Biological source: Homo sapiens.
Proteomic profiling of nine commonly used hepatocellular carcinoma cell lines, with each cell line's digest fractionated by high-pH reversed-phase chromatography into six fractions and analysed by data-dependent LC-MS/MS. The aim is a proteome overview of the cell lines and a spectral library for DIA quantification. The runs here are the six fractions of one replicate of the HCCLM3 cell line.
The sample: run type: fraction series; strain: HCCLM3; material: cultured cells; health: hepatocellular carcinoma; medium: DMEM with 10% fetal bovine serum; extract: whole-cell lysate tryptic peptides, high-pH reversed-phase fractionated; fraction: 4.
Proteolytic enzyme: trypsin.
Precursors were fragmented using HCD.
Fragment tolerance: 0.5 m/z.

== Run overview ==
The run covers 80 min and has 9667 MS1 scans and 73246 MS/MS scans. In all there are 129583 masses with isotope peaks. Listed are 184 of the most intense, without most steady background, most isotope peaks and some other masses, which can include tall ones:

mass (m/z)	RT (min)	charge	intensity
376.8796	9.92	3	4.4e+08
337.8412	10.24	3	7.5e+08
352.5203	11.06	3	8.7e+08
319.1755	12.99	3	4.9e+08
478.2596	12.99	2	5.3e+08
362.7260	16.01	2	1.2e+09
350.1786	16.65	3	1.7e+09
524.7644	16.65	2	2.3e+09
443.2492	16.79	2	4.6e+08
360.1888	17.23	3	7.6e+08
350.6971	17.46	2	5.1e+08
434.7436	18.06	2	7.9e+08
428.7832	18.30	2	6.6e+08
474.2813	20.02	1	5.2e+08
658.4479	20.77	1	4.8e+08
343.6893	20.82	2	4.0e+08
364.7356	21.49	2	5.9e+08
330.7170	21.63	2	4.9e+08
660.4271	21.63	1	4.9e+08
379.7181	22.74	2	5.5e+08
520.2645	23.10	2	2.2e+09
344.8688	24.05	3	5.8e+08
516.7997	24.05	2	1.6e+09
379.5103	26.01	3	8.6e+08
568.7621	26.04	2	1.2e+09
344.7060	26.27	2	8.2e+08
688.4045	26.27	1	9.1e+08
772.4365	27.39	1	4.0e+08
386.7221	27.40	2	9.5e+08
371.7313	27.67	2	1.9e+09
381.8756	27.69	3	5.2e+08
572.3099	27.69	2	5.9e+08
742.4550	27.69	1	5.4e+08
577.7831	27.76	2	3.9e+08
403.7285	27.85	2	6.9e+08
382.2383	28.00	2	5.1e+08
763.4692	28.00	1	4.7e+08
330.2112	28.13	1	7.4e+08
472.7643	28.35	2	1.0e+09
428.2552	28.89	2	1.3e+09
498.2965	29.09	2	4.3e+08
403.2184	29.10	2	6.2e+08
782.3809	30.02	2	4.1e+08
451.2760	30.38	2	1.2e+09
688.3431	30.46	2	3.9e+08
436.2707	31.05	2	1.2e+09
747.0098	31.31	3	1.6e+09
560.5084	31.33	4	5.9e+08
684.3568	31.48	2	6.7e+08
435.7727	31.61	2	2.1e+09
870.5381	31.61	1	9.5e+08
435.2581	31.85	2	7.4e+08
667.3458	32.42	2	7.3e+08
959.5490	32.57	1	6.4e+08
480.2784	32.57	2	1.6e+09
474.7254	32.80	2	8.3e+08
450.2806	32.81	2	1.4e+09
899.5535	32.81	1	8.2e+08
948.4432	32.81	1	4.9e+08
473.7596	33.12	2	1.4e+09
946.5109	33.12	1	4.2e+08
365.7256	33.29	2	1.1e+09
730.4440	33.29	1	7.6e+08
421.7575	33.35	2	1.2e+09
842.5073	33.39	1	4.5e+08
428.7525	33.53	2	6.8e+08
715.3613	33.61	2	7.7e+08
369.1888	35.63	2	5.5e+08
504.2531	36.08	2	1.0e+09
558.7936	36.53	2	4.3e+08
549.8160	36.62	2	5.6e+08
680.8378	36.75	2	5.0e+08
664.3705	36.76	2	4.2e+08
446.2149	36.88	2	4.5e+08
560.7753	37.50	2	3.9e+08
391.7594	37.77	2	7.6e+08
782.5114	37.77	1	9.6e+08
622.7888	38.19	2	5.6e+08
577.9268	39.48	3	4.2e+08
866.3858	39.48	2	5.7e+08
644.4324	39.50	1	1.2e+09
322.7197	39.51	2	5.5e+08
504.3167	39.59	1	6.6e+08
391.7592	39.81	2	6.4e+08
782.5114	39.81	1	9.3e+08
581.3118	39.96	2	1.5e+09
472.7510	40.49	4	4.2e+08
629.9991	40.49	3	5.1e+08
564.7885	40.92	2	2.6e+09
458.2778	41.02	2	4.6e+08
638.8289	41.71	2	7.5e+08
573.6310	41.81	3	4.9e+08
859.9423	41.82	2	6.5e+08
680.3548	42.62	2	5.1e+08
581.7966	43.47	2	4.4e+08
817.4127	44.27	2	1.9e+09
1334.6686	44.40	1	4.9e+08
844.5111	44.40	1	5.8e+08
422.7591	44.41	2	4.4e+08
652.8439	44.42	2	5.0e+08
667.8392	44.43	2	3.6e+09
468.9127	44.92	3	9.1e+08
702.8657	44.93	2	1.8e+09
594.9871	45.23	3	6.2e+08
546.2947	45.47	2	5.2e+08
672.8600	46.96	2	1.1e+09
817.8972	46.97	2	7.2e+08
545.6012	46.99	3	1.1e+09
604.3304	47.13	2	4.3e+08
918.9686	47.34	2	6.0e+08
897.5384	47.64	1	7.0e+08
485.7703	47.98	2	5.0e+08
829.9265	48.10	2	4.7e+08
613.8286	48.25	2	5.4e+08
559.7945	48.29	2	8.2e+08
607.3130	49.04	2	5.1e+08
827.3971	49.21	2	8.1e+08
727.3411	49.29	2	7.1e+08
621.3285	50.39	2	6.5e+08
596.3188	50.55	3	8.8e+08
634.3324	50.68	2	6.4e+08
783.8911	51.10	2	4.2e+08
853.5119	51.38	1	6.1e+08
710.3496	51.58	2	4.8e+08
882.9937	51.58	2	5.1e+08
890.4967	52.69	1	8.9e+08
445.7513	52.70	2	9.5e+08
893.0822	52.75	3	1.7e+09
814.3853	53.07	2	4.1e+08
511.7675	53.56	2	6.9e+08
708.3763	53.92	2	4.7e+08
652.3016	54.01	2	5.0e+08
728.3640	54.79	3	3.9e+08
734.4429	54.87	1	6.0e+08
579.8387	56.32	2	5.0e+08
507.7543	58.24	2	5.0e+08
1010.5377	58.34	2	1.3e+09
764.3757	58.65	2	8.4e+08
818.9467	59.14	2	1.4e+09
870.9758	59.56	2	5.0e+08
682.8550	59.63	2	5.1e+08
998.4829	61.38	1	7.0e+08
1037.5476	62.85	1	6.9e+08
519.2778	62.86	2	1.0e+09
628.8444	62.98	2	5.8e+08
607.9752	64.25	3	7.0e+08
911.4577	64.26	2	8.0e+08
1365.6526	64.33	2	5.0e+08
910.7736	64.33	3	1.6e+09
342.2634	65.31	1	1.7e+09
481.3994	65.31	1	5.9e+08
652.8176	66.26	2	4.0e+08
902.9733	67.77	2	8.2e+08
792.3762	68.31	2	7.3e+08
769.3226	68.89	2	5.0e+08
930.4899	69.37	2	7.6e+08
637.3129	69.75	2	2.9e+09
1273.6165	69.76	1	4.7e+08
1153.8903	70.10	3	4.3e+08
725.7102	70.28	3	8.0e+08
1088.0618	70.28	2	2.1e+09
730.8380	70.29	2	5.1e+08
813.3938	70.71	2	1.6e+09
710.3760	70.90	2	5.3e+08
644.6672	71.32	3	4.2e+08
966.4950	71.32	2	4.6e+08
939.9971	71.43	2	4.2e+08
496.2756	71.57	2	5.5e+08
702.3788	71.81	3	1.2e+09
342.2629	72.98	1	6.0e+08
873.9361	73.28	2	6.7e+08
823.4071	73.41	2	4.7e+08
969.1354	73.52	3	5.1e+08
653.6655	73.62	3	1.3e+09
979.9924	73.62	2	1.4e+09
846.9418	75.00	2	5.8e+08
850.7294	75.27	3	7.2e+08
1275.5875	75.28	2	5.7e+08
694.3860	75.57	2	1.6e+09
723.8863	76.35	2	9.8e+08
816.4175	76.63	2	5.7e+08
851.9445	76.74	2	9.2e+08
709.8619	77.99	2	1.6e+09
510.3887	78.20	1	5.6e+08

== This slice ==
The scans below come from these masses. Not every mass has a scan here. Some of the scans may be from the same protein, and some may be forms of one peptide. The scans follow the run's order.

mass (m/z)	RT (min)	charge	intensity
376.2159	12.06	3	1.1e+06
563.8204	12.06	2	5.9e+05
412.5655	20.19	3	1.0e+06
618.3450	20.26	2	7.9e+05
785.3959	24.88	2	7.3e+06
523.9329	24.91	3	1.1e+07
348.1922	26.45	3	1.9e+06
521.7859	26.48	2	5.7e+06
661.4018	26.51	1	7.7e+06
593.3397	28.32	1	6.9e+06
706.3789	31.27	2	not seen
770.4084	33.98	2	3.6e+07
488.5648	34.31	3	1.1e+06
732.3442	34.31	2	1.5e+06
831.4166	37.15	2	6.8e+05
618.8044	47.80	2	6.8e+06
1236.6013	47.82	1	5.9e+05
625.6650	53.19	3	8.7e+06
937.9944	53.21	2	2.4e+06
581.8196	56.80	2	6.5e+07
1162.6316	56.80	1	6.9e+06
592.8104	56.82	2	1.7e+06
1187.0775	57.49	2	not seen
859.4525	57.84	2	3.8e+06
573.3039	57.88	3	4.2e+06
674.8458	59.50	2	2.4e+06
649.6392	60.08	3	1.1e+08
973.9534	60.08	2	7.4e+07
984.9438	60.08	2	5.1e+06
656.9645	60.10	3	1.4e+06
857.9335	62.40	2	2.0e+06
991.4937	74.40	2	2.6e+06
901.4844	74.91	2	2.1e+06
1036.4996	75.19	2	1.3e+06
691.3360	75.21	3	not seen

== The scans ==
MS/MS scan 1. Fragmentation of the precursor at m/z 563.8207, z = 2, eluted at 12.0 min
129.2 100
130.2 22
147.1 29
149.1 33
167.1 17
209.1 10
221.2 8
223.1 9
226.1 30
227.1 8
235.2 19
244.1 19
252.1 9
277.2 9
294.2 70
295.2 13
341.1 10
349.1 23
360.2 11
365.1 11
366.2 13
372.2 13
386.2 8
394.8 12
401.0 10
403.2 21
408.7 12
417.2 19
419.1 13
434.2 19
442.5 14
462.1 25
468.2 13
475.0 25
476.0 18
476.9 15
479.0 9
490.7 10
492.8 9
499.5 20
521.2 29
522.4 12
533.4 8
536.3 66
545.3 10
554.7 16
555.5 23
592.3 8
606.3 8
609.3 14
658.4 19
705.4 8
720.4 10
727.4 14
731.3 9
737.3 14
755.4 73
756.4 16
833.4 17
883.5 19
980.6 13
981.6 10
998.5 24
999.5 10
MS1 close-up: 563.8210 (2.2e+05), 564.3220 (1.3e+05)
Interpreted peaks: y1-H2O (129.2), y1 (147.1), b2-H2O (226.1), b2 (244.1), y2-NH3 (277.2), y2 (294.2), b3 (372.2), y4 (521.2), y4 iso1 (522.4), precursor-H2O++ (554.7), b5 (606.3), y5 (658.4), b6 (720.4), y6 (755.4), y6 iso1 (756.4), b7 (833.4), y7 (883.5), b8 (980.6), b8 iso1 (981.6), y8 (998.5), y8 iso1 (999.5)
Assignment: KDKPHNIFK (99%)
Protein: DnaJ homolog subfamily B member 1 (DNAJB1, P25685)

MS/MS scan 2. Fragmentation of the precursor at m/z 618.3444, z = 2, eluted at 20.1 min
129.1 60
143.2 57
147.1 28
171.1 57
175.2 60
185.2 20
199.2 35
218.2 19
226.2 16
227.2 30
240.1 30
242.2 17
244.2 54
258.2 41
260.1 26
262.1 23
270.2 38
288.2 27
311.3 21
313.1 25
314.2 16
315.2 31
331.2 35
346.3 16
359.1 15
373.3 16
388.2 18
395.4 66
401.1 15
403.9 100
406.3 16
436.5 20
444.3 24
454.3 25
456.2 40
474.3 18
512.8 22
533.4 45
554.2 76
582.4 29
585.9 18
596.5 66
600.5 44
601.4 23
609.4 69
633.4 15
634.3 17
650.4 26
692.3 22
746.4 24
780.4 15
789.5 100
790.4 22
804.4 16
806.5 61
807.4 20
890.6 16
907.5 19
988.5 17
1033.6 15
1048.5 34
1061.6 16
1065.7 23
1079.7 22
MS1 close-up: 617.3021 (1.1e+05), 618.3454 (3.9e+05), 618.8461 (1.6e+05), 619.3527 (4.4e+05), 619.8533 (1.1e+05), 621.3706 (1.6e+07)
Interpreted peaks: a2 (143.2), b2 (171.1), y1 (175.2), b3-H2O (240.1), b3 (258.2), y2 (262.1), y3 (359.1), y7++ (403.9), y8++ (454.3), y4 (456.2), y10++ (533.4), precursor-H2O++ (609.4), y6-NH3 (692.3), b8 (780.4), y7 (806.5), y7 iso1 (807.4), y8 (907.5), a11 (1033.6), b11 (1061.6), y10 (1065.7)
Assignment: AVSATPPRPPSR (99%)
Protein: Dual E2 ubiquitin-conjugating enzyme/E3 ubiquitin-protein ligase BIRC6 (BIRC6, Q9NR09)

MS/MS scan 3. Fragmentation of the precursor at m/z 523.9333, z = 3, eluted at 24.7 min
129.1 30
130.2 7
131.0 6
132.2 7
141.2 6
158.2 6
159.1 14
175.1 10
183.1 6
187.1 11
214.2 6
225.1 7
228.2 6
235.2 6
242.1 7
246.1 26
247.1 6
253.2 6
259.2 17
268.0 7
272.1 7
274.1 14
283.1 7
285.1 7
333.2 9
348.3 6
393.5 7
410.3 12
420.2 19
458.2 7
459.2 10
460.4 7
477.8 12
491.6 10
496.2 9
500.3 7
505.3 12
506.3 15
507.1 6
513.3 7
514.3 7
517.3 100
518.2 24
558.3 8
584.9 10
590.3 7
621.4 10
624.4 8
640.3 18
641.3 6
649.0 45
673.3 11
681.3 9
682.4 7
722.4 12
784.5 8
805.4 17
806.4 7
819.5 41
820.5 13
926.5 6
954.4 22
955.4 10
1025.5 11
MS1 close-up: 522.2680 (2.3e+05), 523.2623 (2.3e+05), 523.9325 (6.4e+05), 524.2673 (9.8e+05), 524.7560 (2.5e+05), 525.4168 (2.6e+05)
Interpreted peaks: immonium W (159.1), y1 (175.1), y2-H2O (214.2), a2 (246.1), y5++ (259.2), b2 (274.1), y3 (333.2), y4 (420.2), y9++ (458.2), b8++ (477.8), y5-NH3 (500.3), y5 (517.3), y5 iso1 (518.2), b4 (558.3), y11++ (584.9), y12++ (649.0), y7 (673.3), b8 (954.4), b8 iso1 (955.4)
Assignment: SWQRPNQGVPSTGR (99%)
Protein: PDZ and LIM domain protein 5 (PDLIM5, Q96HC4)

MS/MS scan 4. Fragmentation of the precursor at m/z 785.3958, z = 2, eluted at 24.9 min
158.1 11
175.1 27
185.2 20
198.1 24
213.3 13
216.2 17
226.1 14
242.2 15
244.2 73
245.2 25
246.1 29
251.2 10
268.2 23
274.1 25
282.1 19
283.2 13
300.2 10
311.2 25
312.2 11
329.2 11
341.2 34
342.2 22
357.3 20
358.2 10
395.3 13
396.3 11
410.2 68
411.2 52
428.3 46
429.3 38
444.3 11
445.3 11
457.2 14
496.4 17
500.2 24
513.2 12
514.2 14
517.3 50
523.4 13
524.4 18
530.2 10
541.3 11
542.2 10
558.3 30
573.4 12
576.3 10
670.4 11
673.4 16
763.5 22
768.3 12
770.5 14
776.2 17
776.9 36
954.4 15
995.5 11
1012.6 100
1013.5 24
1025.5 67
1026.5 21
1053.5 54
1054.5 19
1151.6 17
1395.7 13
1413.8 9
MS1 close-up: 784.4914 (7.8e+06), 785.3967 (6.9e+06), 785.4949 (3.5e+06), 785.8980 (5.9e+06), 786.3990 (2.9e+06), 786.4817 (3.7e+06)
The same neutral mass as scan 3, at another charge and at about the same time. Shared peaks include scan 3's b2, b4, b8, y1, y5 and y7.
Interpreted peaks: y1-NH3 (158.1), y1 (175.1), a2 (246.1), b2 (274.1), y5-NH3 (500.2), y5 (517.3), a4 (530.2), b4-NH3 (541.3), b4 (558.3), y7 (673.4), b8 (954.4), y10-NH3 (995.5), y10 (1012.6), y10 iso1 (1013.5), b9 (1053.5), b9 iso1 (1054.5), y11-NH3 (1151.6), b13 (1395.7)
Assignment: SWQRPNQGVPSTGR (90%)
Protein: PDZ and LIM domain protein 5 (PDLIM5, Q96HC4)

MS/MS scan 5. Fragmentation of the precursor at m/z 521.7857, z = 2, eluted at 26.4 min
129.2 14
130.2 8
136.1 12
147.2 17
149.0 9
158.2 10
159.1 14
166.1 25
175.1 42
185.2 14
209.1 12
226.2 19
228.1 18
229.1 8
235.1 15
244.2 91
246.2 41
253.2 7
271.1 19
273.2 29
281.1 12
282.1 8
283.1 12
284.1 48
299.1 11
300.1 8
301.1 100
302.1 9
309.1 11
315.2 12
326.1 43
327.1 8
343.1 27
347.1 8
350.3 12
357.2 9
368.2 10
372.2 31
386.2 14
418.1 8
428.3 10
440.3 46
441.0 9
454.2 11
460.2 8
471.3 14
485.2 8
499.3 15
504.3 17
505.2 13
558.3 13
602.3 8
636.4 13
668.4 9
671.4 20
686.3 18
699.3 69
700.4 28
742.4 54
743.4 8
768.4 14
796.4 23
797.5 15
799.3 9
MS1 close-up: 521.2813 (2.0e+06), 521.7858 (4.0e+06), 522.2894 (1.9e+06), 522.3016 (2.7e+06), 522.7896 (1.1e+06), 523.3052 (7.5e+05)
Interpreted peaks: y1 (147.2), y2-H2O (226.2), y2 (244.2), a2 (273.2), b2-H2O (283.1), b2 (301.1), y3 (357.2), b3 (372.2), y8++ (440.3), y4-NH3 (454.2), y4 (471.3), b4 (485.2), y5 (558.3), b6-H2O (668.4), y6 (671.4), b6 (686.3), y7 (742.4), y7 iso1 (743.4), b7 (799.3)
Assignment: YHALSNLPK (99%)
Protein: 26S proteasome non-ATPase regulatory subunit 11 (PSMD11, O00231)

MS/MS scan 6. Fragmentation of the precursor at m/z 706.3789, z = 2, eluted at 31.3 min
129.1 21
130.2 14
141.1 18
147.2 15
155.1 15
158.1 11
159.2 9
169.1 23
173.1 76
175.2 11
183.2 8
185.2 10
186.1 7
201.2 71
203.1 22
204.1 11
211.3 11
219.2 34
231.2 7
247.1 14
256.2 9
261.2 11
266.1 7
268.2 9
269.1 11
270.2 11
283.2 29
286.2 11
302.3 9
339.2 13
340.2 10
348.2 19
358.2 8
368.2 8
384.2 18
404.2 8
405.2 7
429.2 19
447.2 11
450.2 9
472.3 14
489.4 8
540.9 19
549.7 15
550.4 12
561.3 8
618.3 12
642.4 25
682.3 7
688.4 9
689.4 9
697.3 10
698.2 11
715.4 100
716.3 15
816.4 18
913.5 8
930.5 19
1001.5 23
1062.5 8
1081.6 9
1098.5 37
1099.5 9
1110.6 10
Interpreted peaks: y1-H2O (129.1), y1 (147.2), a2 (173.1), b2-H2O (183.2), b2 (201.2), a3 (286.2), y4 (348.2), y8++ (358.2), y5 (447.2), y6 (561.3), y7 (618.3), y8 (715.4), y8 iso1 (716.3), y9 (816.4), y10 (930.5), y11 (1001.5), y12-NH3 (1081.6), y12 (1098.5), y12 iso1 (1099.5)
Assignment: TVLPANTPGNVGSGK (99%)
Protein: Oxysterol-binding protein 1 (OSBP, P22059)

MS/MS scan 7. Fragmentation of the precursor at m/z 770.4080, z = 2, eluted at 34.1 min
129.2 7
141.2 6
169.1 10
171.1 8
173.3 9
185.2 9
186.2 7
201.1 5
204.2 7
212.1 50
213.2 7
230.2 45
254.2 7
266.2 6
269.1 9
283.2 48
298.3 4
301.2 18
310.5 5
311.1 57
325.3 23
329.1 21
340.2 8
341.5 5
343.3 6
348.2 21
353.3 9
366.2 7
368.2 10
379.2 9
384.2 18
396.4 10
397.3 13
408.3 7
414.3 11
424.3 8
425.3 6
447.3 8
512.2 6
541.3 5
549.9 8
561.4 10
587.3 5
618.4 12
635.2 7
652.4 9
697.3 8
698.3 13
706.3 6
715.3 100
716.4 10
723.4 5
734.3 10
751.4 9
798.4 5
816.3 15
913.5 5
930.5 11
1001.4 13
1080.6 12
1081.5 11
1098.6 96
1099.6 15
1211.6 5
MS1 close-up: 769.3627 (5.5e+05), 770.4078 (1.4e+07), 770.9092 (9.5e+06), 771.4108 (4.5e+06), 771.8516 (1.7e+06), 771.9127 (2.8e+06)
Compared with scan 6, this peptide measures about 128.06 Da heavier. Shared peaks include that scan's y5, y6, y7, y8, y9, y10, y11 and y12. Moved by the same mass: scan 6's b2 to 329.1 (b4 here).
Interpreted peaks: y2 (204.2), b3-H2O (212.1), b3 (230.2), a4 (301.2), b4-H2O (311.1), b4 (329.1), y4 (348.2), a5 (414.3), b5-H2O (424.3), y5 (447.3), y12++ (549.9), y6 (561.4), y7 (618.4), y8-H2O or y15-H2O++ (697.3), y8-NH3 (698.3), y8 (715.3), y8 iso1 (716.4), y9-H2O (798.4), y9 (816.3), y10-NH3 (913.5), y10 (930.5), y11 (1001.4), y12-H2O (1080.6), y12 (1098.6), y12 iso1 (1099.6), y13 (1211.6)
Assignment: GATVLPANTPGNVGSGK (99%)
Protein: Oxysterol-binding protein 1 (OSBP, P22059)

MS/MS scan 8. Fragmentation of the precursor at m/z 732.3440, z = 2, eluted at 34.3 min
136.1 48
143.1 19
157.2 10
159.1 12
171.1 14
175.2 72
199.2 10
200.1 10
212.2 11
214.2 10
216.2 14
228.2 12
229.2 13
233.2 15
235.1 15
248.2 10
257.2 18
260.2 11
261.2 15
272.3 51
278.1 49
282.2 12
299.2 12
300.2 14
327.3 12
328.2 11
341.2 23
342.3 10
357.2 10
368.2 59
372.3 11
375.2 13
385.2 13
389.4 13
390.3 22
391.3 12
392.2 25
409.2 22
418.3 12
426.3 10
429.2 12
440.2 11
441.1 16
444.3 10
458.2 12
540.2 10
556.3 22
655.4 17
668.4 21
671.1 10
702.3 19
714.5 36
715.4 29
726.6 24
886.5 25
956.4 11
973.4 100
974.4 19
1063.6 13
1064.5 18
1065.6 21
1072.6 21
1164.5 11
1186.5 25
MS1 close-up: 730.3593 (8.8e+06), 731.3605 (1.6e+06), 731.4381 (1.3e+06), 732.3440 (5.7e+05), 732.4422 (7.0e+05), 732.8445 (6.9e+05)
Interpreted peaks: y1-H2O (157.2), y1 (175.2), b2-H2O (260.2), b2-NH3 (261.2), y2 (272.3), b2 (278.1), b3-NH3 (375.2), b3 (392.2), y3 (409.2), y4 (556.3), y5 (655.4), y7 (886.5), y8 (973.4), y8 iso1 (974.4), y9 (1072.6), a10 (1164.5)
Assignment: YNNVSC[Carbamidomethyl]AVFHPR (99%)
Protein: Coatomer subunit alpha (COPA, P53621)

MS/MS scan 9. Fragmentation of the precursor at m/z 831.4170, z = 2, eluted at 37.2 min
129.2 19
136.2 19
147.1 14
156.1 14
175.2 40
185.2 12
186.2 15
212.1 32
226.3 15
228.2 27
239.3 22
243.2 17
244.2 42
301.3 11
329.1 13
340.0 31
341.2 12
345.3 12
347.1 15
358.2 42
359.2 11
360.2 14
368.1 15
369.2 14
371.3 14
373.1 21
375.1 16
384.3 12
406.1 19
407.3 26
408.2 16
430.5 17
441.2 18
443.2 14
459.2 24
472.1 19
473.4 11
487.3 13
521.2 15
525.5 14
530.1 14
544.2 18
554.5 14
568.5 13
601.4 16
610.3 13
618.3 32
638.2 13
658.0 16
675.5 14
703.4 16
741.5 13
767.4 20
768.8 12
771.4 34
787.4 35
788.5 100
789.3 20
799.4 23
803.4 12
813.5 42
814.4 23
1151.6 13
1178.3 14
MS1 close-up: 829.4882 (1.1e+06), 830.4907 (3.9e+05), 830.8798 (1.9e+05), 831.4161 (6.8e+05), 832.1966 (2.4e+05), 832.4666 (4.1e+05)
Interpreted peaks: y1-H2O (129.2), immonium Y (136.2), y1 (147.1), y2-H2O (226.3), y2 (244.2), b3 (358.2), b3 iso1 (359.2), y3 (407.3), b4-H2O (441.2), b4 (459.2), y4 (521.2), a5 (544.2), y5 (618.3), b7 (787.4)
Assignment: GYHTLSQGSLPNYPK (99%)
Protein: tRNA (cytosine(34)-C(5))-methyltransferase, mitochondrial (NSUN3, Q9H649)

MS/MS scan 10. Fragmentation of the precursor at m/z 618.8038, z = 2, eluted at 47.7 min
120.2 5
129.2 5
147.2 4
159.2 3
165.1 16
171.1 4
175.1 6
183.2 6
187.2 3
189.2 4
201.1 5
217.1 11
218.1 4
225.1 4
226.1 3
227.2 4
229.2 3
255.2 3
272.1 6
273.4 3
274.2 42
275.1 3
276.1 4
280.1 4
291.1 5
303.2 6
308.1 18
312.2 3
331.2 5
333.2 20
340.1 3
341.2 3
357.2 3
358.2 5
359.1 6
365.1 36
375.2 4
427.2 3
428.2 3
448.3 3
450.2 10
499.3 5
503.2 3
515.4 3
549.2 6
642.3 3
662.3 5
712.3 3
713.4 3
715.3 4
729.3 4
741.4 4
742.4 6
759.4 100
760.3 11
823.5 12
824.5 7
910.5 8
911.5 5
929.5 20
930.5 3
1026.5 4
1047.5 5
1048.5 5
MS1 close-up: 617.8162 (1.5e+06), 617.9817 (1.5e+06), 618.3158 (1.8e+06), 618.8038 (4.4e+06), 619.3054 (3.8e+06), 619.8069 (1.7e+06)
Interpreted peaks: y1 (175.1), a2 (280.1), b2 (308.1), y3 (333.2), b3 (365.1), y4 (448.3), a4 (450.2), y5 (549.2), y6 (662.3), y7-H2O (741.4), y7-NH3 (742.4), y7 (759.4), y7 iso1 (760.3), y9 (929.5), y9 iso1 (930.5)
Assignment: FC[Carbamidomethyl]GIPITDTGR (99%)
Protein: Inosine-5'-monophosphate dehydrogenase 2 (IMPDH2, P12268)

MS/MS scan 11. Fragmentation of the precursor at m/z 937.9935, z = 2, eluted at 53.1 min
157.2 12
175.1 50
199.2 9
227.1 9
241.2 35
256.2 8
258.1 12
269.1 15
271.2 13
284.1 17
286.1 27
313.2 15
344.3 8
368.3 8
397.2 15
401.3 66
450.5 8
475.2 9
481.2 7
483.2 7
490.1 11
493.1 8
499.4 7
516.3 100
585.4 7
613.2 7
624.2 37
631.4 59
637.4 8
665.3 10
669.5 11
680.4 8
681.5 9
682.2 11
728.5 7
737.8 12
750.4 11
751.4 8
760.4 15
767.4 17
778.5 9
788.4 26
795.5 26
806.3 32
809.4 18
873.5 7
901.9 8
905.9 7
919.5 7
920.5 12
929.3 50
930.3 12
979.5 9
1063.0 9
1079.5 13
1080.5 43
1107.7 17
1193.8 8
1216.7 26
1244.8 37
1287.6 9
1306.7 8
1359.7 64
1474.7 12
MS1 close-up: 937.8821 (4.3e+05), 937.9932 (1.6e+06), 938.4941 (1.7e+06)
Interpreted peaks: y1-H2O (157.2), y1 (175.1), a2 (258.1), b2-NH3 (269.1), y2-NH3 (271.2), b2 (286.1), y3 (401.3), y8-H2O++ (483.2), y4-NH3 (499.4), y4 (516.3), y5 (631.4), b5-NH3 (665.3), b11++ (680.4), y6-H2O (750.4), a6 (767.4), b6-NH3 (778.5), b6 (795.5), precursor-H2O++ (929.3), b8 (979.5), y9 (1080.5), b9 (1107.7), y10 (1193.8), a10 (1216.7), b10 (1244.8), y11 (1306.7), b11 (1359.7), b12 (1474.7)
Assignment: REPWLLPSQHN[Deamidated]DIIR (99%)
Protein: Neutral alpha-glucosidase AB (GANAB, Q14697)

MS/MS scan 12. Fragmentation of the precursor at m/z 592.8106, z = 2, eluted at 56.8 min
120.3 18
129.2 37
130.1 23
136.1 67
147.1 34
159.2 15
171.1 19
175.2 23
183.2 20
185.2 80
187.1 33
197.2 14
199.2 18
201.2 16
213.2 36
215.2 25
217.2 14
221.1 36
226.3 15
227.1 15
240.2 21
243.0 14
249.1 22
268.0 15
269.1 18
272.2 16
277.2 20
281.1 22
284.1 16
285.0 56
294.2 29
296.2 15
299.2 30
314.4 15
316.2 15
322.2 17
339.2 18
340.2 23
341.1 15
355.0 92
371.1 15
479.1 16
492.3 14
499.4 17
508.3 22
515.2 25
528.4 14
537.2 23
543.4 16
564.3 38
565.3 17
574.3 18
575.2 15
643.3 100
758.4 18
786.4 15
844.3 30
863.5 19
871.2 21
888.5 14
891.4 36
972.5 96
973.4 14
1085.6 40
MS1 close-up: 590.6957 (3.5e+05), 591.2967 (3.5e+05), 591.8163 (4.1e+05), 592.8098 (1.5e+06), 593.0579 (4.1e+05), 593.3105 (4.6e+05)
Interpreted peaks: y1 (147.1), a2 (185.2), b2 (213.2), y2-NH3 (277.2), y2 (294.2), b3-H2O (296.2), y9++ (543.4), b5 (564.3), b5 iso1 (565.3), b6-H2O (643.3), y6 (758.4), b8 (891.4), y8 (972.5), y8 iso1 (973.4), y9 (1085.6)
Assignment: VLTIDPTEFK + a sodium ion in place of a proton (+21.982 Da) (site open) (90%)
Protein: Coatomer subunit alpha (COPA, P53621)

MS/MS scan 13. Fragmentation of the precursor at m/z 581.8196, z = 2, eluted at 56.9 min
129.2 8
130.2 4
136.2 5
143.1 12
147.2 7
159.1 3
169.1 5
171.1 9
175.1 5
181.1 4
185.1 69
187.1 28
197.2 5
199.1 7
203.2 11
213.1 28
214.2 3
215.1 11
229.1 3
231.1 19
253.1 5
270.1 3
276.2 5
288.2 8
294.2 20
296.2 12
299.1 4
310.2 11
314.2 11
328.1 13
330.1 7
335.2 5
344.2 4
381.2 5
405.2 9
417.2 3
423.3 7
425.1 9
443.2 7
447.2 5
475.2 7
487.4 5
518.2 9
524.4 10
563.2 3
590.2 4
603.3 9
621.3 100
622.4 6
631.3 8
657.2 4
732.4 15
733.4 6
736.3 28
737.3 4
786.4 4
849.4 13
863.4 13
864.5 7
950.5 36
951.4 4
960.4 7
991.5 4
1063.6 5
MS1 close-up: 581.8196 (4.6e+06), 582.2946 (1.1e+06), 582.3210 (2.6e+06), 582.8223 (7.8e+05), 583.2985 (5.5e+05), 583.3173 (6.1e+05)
Against scan 12, this peptide measures about 21.98 Da lighter. The peaks in common include that scan's b2, y1 and y2. Moved by the same mass: that scan's y6 to 736.3, y8 to 950.5, y9 to 1063.6.
Interpreted peaks: y1-H2O (129.2), y1 (147.2), a2 (185.1), b2 (213.1), y2-H2O (276.2), y2 (294.2), b3-H2O (296.2), b3 (314.2), y3-H2O (405.2), y3 (423.3), y7++ (425.1), y4 (524.4), y5-H2O (603.3), y5 (621.3), y5 iso1 (622.4), y6 (736.3), y6 iso1 (737.3), y7 (849.4), y8 (950.5), y8 iso1 (951.4), y9 (1063.6)
Assignment: VLTIDPTEFK (99%)
Protein: Coatomer subunit alpha (COPA, P53621)

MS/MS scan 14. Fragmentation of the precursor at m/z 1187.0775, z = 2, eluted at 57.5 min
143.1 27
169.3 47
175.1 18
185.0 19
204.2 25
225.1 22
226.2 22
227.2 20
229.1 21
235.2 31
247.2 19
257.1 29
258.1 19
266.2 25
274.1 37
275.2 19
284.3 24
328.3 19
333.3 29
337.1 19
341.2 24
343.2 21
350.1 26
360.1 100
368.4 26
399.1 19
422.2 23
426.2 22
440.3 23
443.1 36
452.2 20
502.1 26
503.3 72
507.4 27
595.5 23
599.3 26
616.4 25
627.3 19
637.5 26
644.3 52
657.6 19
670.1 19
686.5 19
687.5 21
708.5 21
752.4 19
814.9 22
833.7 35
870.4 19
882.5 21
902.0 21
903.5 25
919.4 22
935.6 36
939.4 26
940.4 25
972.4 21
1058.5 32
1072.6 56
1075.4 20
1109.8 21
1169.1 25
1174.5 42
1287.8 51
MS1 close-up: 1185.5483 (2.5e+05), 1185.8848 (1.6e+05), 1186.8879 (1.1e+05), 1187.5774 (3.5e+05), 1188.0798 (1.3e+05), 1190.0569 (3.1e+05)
Interpreted peaks: y1 (175.1), y2 (274.1), b3 (360.1), y4 (503.3), b4 (507.4), b5-NH3 (627.3), b5 (644.3), a9 or y10-NH3 (1058.5), y10 (1075.4), y11 (1174.5), y12 (1287.8)
Assignment: C[Carbamidomethyl]AQFHPTEDLVVSASLDQTVR (90%)
Protein: Coatomer subunit alpha (COPA, P53621)

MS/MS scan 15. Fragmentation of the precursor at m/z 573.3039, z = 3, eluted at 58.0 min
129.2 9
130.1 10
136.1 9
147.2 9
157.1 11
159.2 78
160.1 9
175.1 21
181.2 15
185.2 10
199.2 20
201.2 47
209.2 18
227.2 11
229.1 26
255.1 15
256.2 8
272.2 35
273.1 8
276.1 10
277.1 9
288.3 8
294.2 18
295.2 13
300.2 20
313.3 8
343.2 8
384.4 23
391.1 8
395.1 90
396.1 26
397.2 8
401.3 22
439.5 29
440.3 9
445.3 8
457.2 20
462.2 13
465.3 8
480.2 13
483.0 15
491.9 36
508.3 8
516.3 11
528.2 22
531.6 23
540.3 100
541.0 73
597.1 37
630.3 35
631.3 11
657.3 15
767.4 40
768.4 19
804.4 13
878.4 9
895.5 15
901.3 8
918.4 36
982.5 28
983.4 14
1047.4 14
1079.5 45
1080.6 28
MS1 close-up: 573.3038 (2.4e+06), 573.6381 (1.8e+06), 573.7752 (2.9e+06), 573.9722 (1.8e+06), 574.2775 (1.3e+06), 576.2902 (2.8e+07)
Relative to scan 11, this peptide measures about 157.08 Da lighter. Shared peaks include scan 11's y1, y3 and y4.
Interpreted peaks: y1-H2O (157.1), immonium W (159.2), y1 (175.1), y3++ (201.2), b2-H2O (209.2), y2 (288.3), y6++ (384.4), b3-H2O (395.1), b3-H2O iso1 (396.1), y3 (401.3), y8++ (491.9), b4-H2O (508.3), y4 (516.3), y9++ (540.3), y10++ (597.1), y5 (630.3), y5 iso1 (631.3), y6 (767.4), y6 iso1 (768.4), y7-NH3 (878.4), y7 (895.5), y8 (982.5), y8 iso1 (983.4), y9 (1079.5), y9 iso1 (1080.6)
Assignment: EPWLLPSQHNDIIR (99%)
Protein: Neutral alpha-glucosidase AB (GANAB, Q14697)

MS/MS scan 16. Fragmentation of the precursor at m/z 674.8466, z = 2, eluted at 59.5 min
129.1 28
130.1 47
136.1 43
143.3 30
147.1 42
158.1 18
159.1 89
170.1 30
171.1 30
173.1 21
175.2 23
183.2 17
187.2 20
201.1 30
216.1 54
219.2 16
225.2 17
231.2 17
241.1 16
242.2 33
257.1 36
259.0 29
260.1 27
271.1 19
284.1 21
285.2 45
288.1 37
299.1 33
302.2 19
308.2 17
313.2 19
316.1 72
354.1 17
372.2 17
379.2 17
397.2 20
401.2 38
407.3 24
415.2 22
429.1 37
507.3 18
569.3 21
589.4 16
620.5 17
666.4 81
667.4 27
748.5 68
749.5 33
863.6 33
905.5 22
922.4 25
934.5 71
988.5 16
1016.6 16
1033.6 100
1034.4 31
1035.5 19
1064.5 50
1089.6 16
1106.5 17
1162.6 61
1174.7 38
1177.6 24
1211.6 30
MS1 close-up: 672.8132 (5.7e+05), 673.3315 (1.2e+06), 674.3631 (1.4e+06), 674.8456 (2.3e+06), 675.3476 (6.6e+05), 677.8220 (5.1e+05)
Interpreted peaks: no assignments
Assignment: unidentified

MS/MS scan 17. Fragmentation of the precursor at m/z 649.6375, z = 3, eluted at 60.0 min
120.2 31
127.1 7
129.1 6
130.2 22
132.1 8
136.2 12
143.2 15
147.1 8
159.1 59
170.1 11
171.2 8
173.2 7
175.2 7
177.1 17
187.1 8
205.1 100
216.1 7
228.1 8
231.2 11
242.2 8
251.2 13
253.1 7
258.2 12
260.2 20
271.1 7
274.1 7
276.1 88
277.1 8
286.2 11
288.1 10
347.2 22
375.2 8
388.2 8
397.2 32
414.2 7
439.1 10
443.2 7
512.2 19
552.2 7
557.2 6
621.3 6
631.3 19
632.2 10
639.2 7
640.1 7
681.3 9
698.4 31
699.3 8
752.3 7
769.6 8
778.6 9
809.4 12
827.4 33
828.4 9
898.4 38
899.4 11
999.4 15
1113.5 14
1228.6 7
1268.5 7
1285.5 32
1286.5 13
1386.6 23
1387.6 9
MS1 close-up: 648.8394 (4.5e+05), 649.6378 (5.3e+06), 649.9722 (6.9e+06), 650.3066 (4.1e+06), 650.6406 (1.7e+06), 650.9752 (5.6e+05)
Interpreted peaks: immonium F (120.2), y1-H2O (129.1), y1 (147.1), immonium W (159.1), a2 (177.1), b2-H2O (187.1), b2 (205.1), y2-H2O (242.2), y2 (260.2), b3 (276.1), a4 (347.2), b4 (375.2), y3 (397.2), y6++ (414.2), y4 (512.2), y9++ (557.2), y5-NH3 (681.3), y5 (698.4), y5 iso1 (699.3), y6-H2O (809.4), y6 (827.4), y6 iso1 (828.4), y7 (898.4), y7 iso1 (899.4), y8 (999.4), y9 (1113.5), y10 (1228.6), y11-NH3 (1268.5), y11 (1285.5), y11 iso1 (1286.5), y12 (1386.6), y12 iso1 (1387.6)
Assignment: FGAVWTGDNTAEWDHLK (99%)
Protein: Neutral alpha-glucosidase AB (GANAB, Q14697)

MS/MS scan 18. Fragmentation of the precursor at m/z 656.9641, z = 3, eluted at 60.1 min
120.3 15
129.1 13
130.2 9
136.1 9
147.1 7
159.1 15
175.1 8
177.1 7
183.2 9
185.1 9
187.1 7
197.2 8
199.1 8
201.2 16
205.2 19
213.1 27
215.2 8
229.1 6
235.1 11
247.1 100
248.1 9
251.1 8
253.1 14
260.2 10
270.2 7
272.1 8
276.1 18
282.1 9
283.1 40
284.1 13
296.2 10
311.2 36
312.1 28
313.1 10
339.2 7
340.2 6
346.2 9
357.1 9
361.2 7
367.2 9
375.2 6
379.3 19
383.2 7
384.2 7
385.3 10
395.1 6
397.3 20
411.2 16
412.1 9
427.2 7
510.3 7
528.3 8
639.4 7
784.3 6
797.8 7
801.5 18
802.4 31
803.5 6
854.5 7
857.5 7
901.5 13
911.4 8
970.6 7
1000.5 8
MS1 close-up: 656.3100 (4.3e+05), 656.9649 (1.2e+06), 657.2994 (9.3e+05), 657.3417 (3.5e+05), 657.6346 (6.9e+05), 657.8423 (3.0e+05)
Compared with scan 17, the neutral mass is about 21.98 Da heavier. The peaks in common include that scan's b2, b3, b4, y1, y2 and y3.
Interpreted peaks: y1-H2O (129.1), y1 (147.1), immonium W (159.1), a2 (177.1), b2-H2O (187.1), y3++ (199.1), b2 (205.2), y2 (260.2), b3 (276.1), b4 (375.2), y3-H2O (379.3), y3 (397.3), y13++ (797.8), y16++ (911.4), b9 (970.6)
Assignment: FGAVWTGDNTAEWDHLK and a sodium ion in place of a proton (+21.982 Da), position not fixed by the fragments (90%)
Protein: Neutral alpha-glucosidase AB (GANAB, Q14697)

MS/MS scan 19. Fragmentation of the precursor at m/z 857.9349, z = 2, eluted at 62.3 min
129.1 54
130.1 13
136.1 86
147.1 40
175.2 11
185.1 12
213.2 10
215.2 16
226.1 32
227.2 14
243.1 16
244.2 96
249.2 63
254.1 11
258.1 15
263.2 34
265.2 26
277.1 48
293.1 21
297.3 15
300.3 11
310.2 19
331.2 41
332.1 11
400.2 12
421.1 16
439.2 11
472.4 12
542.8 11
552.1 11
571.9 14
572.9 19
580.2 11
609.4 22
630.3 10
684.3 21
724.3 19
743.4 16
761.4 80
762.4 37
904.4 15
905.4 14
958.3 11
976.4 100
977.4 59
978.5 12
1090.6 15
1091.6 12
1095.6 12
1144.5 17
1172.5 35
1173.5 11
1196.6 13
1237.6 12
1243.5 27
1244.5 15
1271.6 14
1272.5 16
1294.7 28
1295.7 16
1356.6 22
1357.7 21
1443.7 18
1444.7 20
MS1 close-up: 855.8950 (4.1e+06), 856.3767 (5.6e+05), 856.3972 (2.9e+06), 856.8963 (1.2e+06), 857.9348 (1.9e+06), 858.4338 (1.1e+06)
Interpreted peaks: y1-H2O (129.1), y1 (147.1), y2-H2O (226.1), y2 (244.2), a2 (265.2), b2 (293.1), y3 (331.2), b3 (421.1), b8-H2O (958.3), b8 (976.4), y10 (1090.6), y10 iso1 (1091.6), a10 (1144.5), b10 (1172.5), b10 iso1 (1173.5), y11 (1237.6), a11 (1243.5), b11 (1271.6), y12 (1294.7), y12 iso1 (1295.7), a13 (1443.7)
Assignment: YEQGFITDPVVLSPK, carrying a sodium ion in place of a proton (+21.982 Da) at an undetermined site (90%)
Protein: Inosine-5'-monophosphate dehydrogenase 2 (IMPDH2, P12268)

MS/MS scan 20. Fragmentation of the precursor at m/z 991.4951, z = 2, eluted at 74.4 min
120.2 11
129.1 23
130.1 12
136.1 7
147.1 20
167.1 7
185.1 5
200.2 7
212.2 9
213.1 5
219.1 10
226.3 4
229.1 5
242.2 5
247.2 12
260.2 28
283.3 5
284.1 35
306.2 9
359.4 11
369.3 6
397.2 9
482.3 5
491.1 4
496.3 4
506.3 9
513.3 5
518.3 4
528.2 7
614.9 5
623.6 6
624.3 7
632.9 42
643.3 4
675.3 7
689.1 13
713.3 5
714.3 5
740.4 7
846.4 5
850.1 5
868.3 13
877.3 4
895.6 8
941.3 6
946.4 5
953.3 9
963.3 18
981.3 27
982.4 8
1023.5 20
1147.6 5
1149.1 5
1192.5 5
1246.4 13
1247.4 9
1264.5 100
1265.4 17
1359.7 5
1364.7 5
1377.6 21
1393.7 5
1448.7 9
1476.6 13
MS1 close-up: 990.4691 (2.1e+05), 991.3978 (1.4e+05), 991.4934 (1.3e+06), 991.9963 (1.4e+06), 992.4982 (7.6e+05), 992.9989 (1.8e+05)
Interpreted peaks: no assignments
Assignment: no reliable match

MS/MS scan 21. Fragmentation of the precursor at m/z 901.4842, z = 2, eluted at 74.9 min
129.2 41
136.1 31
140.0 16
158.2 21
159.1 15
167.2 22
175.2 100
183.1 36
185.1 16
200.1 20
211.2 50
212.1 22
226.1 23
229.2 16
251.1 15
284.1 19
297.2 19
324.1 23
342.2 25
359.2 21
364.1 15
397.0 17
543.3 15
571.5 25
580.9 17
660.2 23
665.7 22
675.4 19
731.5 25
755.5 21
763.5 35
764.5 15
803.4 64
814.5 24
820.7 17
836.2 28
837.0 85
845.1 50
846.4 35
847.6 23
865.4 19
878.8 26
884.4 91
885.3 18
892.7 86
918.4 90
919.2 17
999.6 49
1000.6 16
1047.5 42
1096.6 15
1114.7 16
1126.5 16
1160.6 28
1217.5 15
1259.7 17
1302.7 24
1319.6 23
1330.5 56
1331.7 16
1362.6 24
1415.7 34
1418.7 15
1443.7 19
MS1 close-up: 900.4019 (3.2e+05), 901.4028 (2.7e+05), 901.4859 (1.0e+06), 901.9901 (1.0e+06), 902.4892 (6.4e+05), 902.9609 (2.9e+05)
Interpreted peaks: y1-NH3 (158.2), y1 (175.2), a2 (183.1), b2 (211.2), y2-NH3 (229.2), b3 (324.1), y3-NH3 (342.2), y3 (359.2), y5 (543.3), y7 (755.5), b7 (803.4), y15++ (845.1), precursor-H2O++ (892.7), b8 (918.4), b8 iso1 (919.2), y9 (999.6), y9 iso1 (1000.6), b9 (1047.5), y10 (1114.7), b10 (1160.6), b11 (1259.7), a12 (1302.7), b12 (1330.5), b12 iso1 (1331.7), b13 (1443.7)
Assignment: LPIVNEDDELVAIIAR plus a sodium ion in place of a proton (+21.982 Da), site not determined (90%)
Protein: Inosine-5'-monophosphate dehydrogenase 2 (IMPDH2, P12268)

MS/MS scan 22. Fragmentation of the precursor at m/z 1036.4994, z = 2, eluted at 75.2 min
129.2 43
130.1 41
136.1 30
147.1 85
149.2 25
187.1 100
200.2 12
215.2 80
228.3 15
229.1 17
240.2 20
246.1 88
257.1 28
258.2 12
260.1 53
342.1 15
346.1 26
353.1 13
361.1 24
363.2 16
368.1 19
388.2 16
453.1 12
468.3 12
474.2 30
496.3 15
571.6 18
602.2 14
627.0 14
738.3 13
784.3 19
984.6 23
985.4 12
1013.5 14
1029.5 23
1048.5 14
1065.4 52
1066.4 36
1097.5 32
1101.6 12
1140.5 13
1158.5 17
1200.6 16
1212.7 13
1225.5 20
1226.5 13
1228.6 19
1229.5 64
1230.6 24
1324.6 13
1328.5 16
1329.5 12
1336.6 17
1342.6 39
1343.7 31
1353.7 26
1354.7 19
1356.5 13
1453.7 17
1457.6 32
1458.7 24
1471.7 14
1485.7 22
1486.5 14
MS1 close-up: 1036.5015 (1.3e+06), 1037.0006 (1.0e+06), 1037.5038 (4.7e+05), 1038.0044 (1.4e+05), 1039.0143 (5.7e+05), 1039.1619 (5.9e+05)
Interpreted peaks: immonium Y (136.1), y1 (147.1), a2 (187.1), b2 (215.2), y2-NH3 (229.1), y2 (246.1), b3 (346.1), y3 (361.1), y4 or b4 (474.2), b5 (602.2), y6 (738.3), y8 (1029.5), y9-H2O (1140.5), y9 (1158.5), y10 (1229.5), y10 iso1 (1230.6), y11-H2O (1324.6), y11 (1342.6), y11 iso1 (1343.7), y12-NH3 (1453.7), b12 (1485.7), b12 iso1 (1486.5)
Assignment: DVMQQQLAEYQELLDVK and a sodium ion in place of a proton (+21.982 Da), position not fixed by the fragments (90%)
Protein: Lamin-B2 (LMNB2, Q03252)

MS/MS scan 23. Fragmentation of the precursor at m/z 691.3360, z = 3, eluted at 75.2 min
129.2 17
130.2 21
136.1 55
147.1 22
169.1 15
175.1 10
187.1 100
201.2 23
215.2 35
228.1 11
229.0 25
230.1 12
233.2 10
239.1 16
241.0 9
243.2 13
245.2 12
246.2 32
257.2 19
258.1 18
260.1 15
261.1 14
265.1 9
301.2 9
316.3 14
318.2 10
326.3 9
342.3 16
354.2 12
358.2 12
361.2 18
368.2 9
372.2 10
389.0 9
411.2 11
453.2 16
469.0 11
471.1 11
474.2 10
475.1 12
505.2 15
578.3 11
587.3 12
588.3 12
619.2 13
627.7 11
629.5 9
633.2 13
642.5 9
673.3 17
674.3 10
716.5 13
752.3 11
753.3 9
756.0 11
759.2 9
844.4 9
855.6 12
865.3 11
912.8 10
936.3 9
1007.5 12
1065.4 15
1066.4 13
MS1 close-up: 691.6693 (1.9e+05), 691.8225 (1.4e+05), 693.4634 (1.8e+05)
Interpreted peaks: no assignments
Assignment: no peptide assigned

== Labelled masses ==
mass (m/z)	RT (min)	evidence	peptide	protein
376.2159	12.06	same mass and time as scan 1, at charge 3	KDKPHNIFK	DNAJB1
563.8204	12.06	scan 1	KDKPHNIFK	DNAJB1
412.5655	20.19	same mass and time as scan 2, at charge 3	AVSATPPRPPSR	BIRC6
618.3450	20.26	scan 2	AVSATPPRPPSR	BIRC6
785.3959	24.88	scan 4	SWQRPNQGVPSTGR	PDLIM5
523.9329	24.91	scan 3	SWQRPNQGVPSTGR	PDLIM5
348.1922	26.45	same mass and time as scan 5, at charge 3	YHALSNLPK	PSMD11
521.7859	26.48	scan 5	YHALSNLPK	PSMD11
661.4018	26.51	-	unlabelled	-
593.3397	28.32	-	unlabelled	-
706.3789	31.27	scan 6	TVLPANTPGNVGSGK	OSBP
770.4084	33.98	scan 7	GATVLPANTPGNVGSGK	OSBP
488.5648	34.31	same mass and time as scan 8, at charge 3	YNNVSC[Carbamidomethyl]AVFHPR	COPA
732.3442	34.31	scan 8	YNNVSC[Carbamidomethyl]AVFHPR	COPA
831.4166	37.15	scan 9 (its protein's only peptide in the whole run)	GYHTLSQGSLPNYPK	NSUN3 (rests on one peptide)
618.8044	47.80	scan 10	FC[Carbamidomethyl]GIPITDTGR	IMPDH2
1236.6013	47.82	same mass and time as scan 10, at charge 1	FC[Carbamidomethyl]GIPITDTGR	IMPDH2
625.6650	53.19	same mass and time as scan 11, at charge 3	REPWLLPSQHN[Deamidated]DIIR	GANAB
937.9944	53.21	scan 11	REPWLLPSQHN[Deamidated]DIIR	GANAB
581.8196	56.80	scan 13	VLTIDPTEFK	COPA
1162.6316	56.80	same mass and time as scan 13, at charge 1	VLTIDPTEFK	COPA
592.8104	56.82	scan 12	VLTIDPTEFK with a sodium ion in place of a proton (+21.982 Da); the site is not settled	COPA
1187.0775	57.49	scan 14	C[Carbamidomethyl]AQFHPTEDLVVSASLDQTVR	COPA
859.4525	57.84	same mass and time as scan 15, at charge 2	EPWLLPSQHNDIIR	GANAB
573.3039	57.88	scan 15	EPWLLPSQHNDIIR	GANAB
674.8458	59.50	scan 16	unlabelled	-
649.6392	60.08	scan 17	FGAVWTGDNTAEWDHLK	GANAB
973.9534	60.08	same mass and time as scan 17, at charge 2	FGAVWTGDNTAEWDHLK	GANAB
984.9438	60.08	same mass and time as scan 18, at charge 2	FGAVWTGDNTAEWDHLK, carrying a sodium ion in place of a proton (+21.982 Da) at an undetermined site	GANAB
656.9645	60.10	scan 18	FGAVWTGDNTAEWDHLK + a sodium ion in place of a proton (+21.982 Da) (site open)	GANAB
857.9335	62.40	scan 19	YEQGFITDPVVLSPK with a sodium ion in place of a proton (+21.982 Da); the site is not settled	IMPDH2
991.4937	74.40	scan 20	unlabelled	-
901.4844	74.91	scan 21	LPIVNEDDELVAIIAR plus a sodium ion in place of a proton (+21.982 Da), site not determined	IMPDH2
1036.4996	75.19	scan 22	DVMQQQLAEYQELLDVK and a sodium ion in place of a proton (+21.982 Da), position not fixed by the fragments	LMNB2
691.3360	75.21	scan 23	unlabelled	-

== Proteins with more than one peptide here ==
- Scans 6 and 7: 2 peptides of Oxysterol-binding protein 1 (OSBP, P22059). These scans cover residues 324-340 of its 807 residues.
- Scans 8, 12, 13 and 14: 3 peptides of Coatomer subunit alpha (COPA, P53621). These scans cover residues 140-160, 249-260 and 589-598 of its 1224 residues.
- Scans 10, 19 and 21: 3 peptides of Inosine-5'-monophosphate dehydrogenase 2 (IMPDH2, P12268). These scans cover residues 110-124, 139-149 and 209-224 of its 514 residues.
- Scans 11, 15, 17 and 18: 3 peptides of Neutral alpha-glucosidase AB (GANAB, Q14697). These scans cover residues 611-627 and 684-698 of its 944 residues.